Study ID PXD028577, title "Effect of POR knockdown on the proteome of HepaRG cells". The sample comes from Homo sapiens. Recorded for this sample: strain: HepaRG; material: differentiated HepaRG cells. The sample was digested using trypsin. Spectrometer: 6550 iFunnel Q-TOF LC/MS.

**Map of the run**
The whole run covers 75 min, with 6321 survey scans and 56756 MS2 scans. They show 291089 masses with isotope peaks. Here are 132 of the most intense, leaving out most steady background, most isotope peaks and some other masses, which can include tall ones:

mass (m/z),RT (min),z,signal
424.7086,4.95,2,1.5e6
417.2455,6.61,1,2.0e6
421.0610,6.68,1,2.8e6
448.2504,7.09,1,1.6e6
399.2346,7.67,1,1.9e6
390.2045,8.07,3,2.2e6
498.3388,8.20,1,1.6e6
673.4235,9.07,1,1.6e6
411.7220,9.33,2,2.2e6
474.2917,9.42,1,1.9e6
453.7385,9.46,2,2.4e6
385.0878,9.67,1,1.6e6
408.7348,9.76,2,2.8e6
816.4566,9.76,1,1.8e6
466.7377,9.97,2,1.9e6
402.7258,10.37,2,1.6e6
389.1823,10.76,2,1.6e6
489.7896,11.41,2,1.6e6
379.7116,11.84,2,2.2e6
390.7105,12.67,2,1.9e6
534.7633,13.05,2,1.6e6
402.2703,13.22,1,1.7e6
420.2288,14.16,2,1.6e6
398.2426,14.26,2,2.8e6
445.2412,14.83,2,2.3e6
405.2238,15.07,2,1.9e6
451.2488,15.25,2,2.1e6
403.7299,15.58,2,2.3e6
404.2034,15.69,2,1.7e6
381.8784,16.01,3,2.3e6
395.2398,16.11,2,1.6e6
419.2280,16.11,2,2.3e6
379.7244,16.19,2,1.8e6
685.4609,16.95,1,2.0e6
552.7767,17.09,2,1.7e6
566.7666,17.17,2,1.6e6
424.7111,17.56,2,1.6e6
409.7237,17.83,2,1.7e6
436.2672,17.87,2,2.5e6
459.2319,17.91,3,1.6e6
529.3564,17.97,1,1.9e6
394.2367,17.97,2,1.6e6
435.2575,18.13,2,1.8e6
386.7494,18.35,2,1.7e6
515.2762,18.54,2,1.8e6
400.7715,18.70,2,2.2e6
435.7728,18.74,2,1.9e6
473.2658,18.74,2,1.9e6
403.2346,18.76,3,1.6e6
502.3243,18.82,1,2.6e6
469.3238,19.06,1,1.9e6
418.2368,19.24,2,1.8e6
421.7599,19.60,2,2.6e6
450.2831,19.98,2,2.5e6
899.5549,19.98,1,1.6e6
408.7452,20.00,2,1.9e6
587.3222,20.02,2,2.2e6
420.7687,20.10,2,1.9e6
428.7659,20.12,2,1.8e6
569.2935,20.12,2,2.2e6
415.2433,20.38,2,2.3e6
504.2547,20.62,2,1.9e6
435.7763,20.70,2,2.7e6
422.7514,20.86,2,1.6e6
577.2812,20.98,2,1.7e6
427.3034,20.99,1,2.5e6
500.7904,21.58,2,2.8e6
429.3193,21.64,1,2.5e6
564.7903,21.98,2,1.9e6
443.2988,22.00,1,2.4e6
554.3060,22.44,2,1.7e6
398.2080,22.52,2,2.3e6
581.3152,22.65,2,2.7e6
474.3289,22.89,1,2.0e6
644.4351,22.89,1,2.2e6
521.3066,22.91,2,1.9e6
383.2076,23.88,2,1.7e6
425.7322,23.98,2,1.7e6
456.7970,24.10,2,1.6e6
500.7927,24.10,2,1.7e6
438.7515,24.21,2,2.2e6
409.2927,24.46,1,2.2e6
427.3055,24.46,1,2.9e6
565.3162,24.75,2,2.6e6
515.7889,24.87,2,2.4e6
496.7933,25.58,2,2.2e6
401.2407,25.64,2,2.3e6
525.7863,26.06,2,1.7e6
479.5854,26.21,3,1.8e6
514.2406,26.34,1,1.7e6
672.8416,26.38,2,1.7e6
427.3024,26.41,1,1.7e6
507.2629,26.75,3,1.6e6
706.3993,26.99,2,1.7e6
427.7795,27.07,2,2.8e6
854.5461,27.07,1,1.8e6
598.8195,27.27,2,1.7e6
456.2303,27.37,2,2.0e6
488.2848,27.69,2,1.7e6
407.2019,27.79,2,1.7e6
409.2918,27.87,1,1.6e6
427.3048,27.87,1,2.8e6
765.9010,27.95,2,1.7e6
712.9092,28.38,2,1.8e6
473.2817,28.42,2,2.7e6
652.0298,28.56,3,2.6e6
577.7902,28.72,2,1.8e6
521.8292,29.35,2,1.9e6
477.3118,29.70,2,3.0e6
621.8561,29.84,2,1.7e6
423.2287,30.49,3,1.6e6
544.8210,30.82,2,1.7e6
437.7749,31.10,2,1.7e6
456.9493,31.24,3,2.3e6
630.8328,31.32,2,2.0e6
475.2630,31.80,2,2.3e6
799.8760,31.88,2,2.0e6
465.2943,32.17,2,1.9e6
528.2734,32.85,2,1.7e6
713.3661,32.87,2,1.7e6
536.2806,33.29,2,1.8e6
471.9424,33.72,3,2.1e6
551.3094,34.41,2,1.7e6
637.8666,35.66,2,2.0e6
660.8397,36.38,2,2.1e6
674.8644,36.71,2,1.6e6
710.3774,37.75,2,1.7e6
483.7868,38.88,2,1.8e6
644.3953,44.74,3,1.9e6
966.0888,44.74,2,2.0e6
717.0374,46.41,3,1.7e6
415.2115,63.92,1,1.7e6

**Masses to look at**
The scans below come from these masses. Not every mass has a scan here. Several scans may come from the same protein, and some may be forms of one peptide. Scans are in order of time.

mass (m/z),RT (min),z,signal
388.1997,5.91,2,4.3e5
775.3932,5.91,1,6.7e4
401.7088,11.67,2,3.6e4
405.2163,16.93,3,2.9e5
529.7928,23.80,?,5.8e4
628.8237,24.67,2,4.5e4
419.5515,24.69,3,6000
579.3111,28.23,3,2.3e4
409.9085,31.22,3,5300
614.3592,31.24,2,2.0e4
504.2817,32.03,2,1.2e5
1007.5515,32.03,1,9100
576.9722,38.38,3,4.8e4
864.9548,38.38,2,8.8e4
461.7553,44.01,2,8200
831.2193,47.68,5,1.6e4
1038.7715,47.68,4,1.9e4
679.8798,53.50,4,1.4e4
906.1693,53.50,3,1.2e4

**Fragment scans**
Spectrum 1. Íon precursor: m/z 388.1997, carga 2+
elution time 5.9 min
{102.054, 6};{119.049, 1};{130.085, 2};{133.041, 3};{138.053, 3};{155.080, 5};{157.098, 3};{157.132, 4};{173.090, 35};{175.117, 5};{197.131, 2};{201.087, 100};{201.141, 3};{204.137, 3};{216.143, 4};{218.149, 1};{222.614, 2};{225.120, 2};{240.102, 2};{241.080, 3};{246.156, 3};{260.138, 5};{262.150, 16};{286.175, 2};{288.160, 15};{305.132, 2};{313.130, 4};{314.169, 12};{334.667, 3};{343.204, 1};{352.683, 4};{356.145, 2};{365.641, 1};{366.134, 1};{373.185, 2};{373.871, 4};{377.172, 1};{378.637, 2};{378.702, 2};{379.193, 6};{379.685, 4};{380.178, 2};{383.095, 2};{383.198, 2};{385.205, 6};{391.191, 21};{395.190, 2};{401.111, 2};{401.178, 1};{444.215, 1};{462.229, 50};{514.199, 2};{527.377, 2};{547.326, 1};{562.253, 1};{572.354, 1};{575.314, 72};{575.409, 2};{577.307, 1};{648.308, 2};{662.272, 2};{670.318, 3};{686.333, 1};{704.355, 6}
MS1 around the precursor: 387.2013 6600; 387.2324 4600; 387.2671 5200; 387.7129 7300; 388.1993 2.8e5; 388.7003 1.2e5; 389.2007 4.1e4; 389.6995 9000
Interpretation: AELAESR (99%)
Peaks accounted for: y(1)+ at 175.117, y(2)+ at 262.150, y(3)+ at 391.191, y(4)+ at 462.229, y(5)+ at 575.314, y(5)++ at 288.160, y(6)+ at 704.355, y(6)++ at 352.683, b(2)+ at 201.087, b(3)+ at 314.169, b(4)+ at 385.205, y(3)-H2O+ at 373.185, y(4)-H2O+ at 444.215, y(4)-H2O++ at 222.614, a(2)+ at 173.090, a(3)+ at 286.175, prec-H2O++ at 379.193, prec-NH3++ at 379.685, E immonium at 102.054

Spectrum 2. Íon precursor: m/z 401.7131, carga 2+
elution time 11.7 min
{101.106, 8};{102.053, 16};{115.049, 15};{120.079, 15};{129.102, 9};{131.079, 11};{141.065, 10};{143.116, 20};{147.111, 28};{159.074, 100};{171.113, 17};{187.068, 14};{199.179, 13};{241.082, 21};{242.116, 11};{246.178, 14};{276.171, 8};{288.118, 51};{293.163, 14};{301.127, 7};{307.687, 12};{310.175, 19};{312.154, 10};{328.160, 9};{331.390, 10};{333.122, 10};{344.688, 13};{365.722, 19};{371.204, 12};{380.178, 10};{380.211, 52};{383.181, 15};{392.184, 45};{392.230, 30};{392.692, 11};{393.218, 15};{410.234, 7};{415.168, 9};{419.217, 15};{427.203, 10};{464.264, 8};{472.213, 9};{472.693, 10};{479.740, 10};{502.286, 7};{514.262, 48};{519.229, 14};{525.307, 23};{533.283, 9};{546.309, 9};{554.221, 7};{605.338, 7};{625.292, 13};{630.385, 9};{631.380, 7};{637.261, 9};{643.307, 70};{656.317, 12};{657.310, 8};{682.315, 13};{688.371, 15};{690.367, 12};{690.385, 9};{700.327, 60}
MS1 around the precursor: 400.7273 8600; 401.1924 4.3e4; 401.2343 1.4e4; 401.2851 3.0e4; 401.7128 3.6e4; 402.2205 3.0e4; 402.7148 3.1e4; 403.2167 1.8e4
Interpretation: [Carbamyl]-AYHAGLK (25%); alternatively another sequence or form (75%)
Peaks accounted for: y(1)+ at 147.111, y(5)+ at 525.307, y(6)+ at 688.371, y(6)++ at 344.688, b(1)+ at 115.049, b(3)+ at 415.168, y(1)-H2O+ at 129.102, K immonium at 101.106

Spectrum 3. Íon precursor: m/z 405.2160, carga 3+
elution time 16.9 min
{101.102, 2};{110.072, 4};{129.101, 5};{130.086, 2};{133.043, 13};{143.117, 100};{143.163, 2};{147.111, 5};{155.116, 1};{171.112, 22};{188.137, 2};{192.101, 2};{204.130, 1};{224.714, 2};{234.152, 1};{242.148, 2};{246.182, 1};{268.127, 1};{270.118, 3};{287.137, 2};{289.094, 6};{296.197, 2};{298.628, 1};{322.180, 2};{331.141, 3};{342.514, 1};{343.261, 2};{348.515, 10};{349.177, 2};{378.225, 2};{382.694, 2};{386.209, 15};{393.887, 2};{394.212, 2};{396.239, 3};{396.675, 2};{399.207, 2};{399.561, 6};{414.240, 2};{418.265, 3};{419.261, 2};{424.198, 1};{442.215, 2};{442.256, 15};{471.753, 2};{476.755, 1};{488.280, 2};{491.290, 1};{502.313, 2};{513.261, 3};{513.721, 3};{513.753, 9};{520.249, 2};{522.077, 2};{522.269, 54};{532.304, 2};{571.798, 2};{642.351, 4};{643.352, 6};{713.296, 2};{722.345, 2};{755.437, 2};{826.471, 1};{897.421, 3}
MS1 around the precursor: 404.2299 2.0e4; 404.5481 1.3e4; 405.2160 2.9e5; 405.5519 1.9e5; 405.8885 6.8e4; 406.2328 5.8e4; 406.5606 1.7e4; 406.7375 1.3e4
Interpretation: GLC[Carbamidomethyl]GAIHSSIAK (99%)
Peaks accounted for: y(1)+ at 147.111, y(4)+ at 418.265, y(6)+ at 642.351, y(7)+ at 755.437, y(7)++ at 378.225, y(8)+ at 826.471, y(9)++ at 442.256, y(10)++ at 522.269, y(10)+++ at 348.515, y(11)+++ at 386.209, b(2)+ at 171.112, b(3)+ at 331.141, b(9)++ at 442.215, y(1)-H2O+ at 129.101, y(1)-NH3+ at 130.086, y(5)-NH3+ at 488.280, y(10)-H2O++ at 513.261, y(10)-NH3++ at 513.753, a(2)+ at 143.117, prec-H2O+++ at 399.207, internal GAI at 242.148, internal C[Carbamidomethyl]GA at 289.094, H immonium at 110.072, C(cam) immonium at 133.043

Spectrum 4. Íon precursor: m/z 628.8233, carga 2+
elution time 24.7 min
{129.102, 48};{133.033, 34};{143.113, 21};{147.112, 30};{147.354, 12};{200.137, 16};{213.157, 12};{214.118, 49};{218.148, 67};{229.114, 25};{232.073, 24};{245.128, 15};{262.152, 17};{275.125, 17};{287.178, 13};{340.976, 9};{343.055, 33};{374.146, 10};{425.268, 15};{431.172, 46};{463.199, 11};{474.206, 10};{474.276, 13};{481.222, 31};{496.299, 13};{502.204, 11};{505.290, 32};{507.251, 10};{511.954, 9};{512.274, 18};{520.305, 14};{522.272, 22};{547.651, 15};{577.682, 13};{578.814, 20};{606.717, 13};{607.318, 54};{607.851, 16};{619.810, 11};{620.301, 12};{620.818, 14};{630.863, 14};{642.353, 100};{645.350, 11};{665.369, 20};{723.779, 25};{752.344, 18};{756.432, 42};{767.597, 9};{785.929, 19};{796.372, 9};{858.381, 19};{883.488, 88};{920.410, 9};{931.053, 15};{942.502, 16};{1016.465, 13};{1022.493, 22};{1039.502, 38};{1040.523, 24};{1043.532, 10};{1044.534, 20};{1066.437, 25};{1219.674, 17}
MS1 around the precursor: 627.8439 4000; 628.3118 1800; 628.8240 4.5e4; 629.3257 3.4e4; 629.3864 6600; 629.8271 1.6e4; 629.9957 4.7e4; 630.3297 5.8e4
Relative to scan 3, the neutral mass is about 43.01 Da heavier. Shared peaks include that scan's y(1)+, y(6)+ and y(10)++. Moved by the same mass: that scan's b(2)+ to 214.118, b(3)+ to 374.146.
Interpretation: [Carbamyl]-GLC[Carbamidomethyl]GAIHSSIAK (85%); alternatively another sequence or form (15%)
Peaks accounted for: y(1)+ at 147.112, y(2)+ at 218.148, y(5)+ at 505.290, y(6)+ at 642.353, y(9)+ at 883.488, y(10)+ at 1043.532, y(10)++ at 522.272, y(11)++ at 578.814, b(2)+ at 214.118, b(3)+ at 374.146, b(4)+ at 431.172, b(5)+ at 502.204, b(7)+ at 752.344, b(10)+ at 1039.502, y(1)-H2O+ at 129.102, y(2)-H2O+ at 200.137, a(5)+ at 474.206, prec-H2O++ at 619.810, prec-NH3++ at 620.301

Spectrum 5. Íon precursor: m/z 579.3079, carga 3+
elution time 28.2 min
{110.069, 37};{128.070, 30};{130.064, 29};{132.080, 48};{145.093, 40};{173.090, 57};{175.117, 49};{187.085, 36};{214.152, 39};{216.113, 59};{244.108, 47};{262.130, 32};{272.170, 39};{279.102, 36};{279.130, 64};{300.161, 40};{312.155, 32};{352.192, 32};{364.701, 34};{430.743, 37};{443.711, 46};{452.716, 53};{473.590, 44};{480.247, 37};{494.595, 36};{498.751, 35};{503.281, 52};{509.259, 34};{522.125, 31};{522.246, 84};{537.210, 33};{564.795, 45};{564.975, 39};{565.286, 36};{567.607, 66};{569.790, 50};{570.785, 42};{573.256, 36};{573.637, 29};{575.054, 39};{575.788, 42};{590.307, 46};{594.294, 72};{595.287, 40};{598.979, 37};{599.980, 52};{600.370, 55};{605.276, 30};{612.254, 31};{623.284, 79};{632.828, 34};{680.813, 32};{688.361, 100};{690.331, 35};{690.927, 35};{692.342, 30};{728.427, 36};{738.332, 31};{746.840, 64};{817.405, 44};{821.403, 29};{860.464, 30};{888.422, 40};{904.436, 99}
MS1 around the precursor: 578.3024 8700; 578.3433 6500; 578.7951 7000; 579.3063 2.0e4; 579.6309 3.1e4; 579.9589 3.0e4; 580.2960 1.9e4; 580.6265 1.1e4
Interpretation: no confident match

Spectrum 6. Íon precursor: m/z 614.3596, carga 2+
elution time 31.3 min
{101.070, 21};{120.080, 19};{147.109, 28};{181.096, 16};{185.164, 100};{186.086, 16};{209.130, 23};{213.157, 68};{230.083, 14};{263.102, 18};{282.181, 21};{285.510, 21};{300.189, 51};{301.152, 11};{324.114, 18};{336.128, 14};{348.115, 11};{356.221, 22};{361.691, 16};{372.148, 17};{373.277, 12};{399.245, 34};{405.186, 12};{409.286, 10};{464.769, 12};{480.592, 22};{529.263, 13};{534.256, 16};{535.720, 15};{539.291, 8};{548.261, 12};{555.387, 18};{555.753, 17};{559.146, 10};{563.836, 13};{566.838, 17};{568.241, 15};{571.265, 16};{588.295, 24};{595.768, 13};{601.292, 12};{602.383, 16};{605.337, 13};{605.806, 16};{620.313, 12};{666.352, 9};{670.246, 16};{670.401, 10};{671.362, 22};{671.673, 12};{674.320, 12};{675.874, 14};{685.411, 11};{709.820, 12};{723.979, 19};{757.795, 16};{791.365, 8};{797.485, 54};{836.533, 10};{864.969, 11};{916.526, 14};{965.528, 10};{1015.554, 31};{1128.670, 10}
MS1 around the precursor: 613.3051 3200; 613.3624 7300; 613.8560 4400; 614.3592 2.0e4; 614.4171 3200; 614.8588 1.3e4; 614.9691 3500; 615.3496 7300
Interpretation: VLSDKRPKER (90%)
Peaks accounted for: y(5)+ at 685.411, y(7)++ at 464.769, y(8)+ at 1015.554, y(9)+ at 1128.670, b(2)+ at 213.157, b(3)+ at 300.189, b(3)-H2O+ at 282.181, a(2)+ at 185.164

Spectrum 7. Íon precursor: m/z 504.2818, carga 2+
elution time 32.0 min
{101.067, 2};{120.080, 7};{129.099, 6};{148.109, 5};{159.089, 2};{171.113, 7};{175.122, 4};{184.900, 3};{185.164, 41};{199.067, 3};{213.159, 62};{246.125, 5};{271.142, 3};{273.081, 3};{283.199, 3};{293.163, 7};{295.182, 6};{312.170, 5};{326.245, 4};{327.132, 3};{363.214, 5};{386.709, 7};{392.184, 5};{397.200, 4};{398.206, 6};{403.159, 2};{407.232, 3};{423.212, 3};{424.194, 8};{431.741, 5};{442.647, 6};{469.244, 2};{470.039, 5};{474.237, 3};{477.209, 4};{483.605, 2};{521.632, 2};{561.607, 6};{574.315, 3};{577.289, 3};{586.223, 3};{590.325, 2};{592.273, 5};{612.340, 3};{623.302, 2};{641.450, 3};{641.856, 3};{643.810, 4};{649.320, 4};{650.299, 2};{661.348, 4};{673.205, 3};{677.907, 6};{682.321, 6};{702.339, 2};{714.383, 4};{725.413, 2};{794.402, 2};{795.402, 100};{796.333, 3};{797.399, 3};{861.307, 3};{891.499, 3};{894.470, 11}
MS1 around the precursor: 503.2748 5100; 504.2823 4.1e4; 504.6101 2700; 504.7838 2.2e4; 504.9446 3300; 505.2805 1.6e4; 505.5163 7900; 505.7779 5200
Interpretation: LVLC[Carbamidomethyl]EVFK (95%)
Peaks accounted for: y(5)+ at 682.321, y(6)+ at 795.402, y(6)++ at 398.206, y(7)+ at 894.470, b(2)+ at 213.159, b(3)+ at 326.245, b(6)+ at 714.383, a(2)+ at 185.164, F immonium at 120.080

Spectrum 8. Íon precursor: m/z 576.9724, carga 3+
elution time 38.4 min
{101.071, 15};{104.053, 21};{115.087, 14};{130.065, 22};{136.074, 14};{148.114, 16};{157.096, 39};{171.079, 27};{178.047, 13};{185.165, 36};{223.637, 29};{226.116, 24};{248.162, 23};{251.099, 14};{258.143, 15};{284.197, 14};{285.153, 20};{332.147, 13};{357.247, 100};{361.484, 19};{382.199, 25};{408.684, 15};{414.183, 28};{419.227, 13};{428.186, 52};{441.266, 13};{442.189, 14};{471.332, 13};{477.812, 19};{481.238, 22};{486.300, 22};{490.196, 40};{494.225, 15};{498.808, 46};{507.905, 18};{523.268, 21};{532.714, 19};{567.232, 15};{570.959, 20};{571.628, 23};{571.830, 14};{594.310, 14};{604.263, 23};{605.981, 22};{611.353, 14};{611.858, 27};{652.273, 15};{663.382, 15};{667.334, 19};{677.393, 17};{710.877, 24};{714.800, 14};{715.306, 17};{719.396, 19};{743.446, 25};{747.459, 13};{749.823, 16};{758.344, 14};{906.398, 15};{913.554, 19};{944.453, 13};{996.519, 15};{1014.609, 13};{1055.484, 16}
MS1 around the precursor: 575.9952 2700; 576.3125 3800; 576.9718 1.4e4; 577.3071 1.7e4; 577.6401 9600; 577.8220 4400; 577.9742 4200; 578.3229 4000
Interpretation: C[Carbamidomethyl]ITDPQTGLC[Carbamidomethyl]LLPLK (90%)
Peaks accounted for: y(3)+ at 357.247, y(6)+ at 743.446, y(8)+ at 913.554, y(9)+ at 1014.609, y(10)++ at 571.830, b(4)+ at 490.196, b(6)+ at 715.306, y(11)-H2O++ at 611.353, y(13)-H2O++ at 719.396, prec-H2O+++ at 570.959, internal TDPQ at 442.189, Q immonium at 101.071

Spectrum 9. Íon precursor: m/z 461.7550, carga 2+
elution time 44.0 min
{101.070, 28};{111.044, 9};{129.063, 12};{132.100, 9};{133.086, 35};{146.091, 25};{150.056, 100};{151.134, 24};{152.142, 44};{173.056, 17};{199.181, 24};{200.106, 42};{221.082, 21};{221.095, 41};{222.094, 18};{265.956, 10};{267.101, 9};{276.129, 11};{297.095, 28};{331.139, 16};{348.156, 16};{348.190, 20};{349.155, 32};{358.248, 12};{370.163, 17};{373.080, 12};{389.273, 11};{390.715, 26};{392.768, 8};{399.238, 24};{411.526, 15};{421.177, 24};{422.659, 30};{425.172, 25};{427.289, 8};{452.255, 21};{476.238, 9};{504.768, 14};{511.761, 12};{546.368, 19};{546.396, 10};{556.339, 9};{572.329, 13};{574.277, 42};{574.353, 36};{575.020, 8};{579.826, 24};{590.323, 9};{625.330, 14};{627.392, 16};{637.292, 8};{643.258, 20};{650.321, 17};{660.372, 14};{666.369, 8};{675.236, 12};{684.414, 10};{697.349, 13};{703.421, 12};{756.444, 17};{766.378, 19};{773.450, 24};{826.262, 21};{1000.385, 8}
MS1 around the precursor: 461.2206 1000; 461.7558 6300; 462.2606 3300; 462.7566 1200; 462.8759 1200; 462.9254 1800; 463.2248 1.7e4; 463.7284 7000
Interpretation: LISLFQAM (95%)
Peaks accounted for: y(1)+ at 150.056, y(2)+ at 221.095, y(3)+ at 349.155, b(4)+ at 427.289, b(5)+ at 574.353, b(7)+ at 773.450, y(3)-H2O+ at 331.139, b(5)-H2O+ at 556.339, b(6)-H2O+ at 684.414, b(7)-NH3+ at 756.444, a(2)+ at 199.181, internal SLF at 348.190, Q immonium at 101.070

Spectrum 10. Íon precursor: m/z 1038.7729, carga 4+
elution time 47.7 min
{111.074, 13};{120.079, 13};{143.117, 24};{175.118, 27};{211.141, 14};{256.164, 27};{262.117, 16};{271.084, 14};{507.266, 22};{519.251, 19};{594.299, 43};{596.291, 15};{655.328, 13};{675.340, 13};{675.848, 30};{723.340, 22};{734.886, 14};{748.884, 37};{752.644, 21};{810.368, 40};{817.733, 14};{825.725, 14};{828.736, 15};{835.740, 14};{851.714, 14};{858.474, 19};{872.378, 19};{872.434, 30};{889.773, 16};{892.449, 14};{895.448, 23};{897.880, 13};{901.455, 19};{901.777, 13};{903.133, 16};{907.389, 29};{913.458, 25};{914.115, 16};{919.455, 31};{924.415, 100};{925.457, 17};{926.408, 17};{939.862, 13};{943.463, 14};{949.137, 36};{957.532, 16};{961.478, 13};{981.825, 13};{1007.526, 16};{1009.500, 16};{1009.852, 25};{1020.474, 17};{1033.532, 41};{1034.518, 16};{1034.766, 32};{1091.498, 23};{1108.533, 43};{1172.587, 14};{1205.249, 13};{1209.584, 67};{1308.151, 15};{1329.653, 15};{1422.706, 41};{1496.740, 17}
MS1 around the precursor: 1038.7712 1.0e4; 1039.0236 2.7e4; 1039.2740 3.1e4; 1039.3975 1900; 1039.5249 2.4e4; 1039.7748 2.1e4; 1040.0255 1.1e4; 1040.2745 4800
Interpretation: AALPSHVVTMLDNFPTNLHPMSQLSAAVTALNSESNFAR (90%)
Peaks accounted for: y(1)+ at 175.118, y(4)+ at 507.266, y(5)+ at 594.299, y(6)+ at 723.340, y(7)+ at 810.368, y(8)+ at 924.415, y(9)++ at 519.251, y(10)+ at 1108.533, y(11)+ at 1209.584, y(22)++ at 1172.587, b(3)+ at 256.164, b(10)+ at 1007.526, b(13)++ at 675.340, b(14)+ at 1496.740, b(14)++ at 748.884, b(18)++ at 961.478, b(24)++ at 1308.151, b(24)+++ at 872.434, b(25)+++ at 901.455, b(27)++ at 1422.706, b(28)+++ at 981.825, y(8)-NH3+ at 907.389, y(9)-NH3+ at 1020.474, y(10)-NH3+ at 1091.498, y(11)-H2O++ at 596.291, b(9)-H2O+ at 858.474, prec-NH3++++ at 1034.518, internal LP at 211.141, internal NF at 262.117, F immonium at 120.079, prec-NH3++++ 13C at 1034.766

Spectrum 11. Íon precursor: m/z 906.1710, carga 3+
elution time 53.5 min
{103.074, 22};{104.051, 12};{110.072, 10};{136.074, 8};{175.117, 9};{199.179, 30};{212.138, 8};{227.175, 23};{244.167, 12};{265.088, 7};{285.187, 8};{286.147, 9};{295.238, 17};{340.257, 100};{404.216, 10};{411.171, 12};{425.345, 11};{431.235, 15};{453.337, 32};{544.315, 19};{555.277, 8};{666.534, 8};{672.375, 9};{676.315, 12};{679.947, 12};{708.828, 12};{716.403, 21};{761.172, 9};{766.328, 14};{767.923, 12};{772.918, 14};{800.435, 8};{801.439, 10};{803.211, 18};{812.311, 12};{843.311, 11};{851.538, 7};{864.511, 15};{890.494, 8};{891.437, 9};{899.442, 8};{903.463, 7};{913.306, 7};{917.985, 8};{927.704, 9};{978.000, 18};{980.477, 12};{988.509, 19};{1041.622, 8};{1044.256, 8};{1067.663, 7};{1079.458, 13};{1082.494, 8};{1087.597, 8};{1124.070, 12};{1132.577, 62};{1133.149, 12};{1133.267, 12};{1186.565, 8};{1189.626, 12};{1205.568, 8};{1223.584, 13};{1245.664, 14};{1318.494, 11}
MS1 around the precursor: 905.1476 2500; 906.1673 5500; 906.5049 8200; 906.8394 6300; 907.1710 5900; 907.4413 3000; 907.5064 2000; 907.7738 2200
Interpretation: ILLIPVDGSHWLSMLGAIQQLQQR (90%)
Peaks accounted for: y(1)+ at 175.117, y(3)+ at 431.235, y(4)+ at 544.315, y(5)+ at 672.375, y(6)+ at 800.435, y(20)++ at 1132.577, y(22)++ at 1245.664, b(2)+ at 227.175, b(3)+ at 340.257, b(4)+ at 453.337, b(13)++ at 716.403, y(2)-NH3+ at 286.147, y(20)-NH3++ at 1124.070, b(14)-H2O++ at 772.918, a(2)+ at 199.179, a(4)+ at 425.345, M immonium at 104.051, H immonium at 110.072

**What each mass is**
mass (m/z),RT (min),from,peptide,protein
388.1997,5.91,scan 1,AELAESR,TPM3 (or a close relative)
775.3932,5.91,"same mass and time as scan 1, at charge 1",AELAESR,TPM3 (or a close relative)
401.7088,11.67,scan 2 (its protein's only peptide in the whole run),[Carbamyl]-AYHAGLK (only a guess),"RECQL5, if the peptide is right (rests on one peptide)"
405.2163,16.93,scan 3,GLC[Carbamidomethyl]GAIHSSIAK,ATP5F1C
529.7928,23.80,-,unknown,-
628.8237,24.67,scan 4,[Carbamyl]-GLC[Carbamidomethyl]GAIHSSIAK,ATP5F1C
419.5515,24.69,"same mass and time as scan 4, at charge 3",[Carbamyl]-GLC[Carbamidomethyl]GAIHSSIAK,ATP5F1C
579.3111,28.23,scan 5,unknown,-
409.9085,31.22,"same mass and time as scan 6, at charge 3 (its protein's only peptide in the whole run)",VLSDKRPKER,STARD13 (rests on one peptide)
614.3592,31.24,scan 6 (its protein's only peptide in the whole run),VLSDKRPKER,STARD13 (rests on one peptide)
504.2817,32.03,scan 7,LVLC[Carbamidomethyl]EVFK,GLUL
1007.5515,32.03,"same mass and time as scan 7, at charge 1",LVLC[Carbamidomethyl]EVFK,GLUL
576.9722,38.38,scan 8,C[Carbamidomethyl]ITDPQTGLC[Carbamidomethyl]LLPLK,PLEC
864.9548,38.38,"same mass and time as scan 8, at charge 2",C[Carbamidomethyl]ITDPQTGLC[Carbamidomethyl]LLPLK,PLEC
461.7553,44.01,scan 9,LISLFQAM,PLEC (or a close relative)
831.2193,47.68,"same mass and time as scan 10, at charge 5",AALPSHVVTMLDNFPTNLHPMSQLSAAVTALNSESNFAR,CS
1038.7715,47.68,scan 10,AALPSHVVTMLDNFPTNLHPMSQLSAAVTALNSESNFAR,CS
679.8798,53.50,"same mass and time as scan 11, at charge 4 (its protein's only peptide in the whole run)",ILLIPVDGSHWLSMLGAIQQLQQR,UGT1A1 (rests on one peptide)
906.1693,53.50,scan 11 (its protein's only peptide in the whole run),ILLIPVDGSHWLSMLGAIQQLQQR,UGT1A1 (rests on one peptide)

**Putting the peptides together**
- Scans 8 and 9: 2 peptides of Plectin (PLEC, Q15149). These scans cover residues 4159-4166 and 4245-4259 of its 4684 residues. 1 of the peptides could also come from a close relative.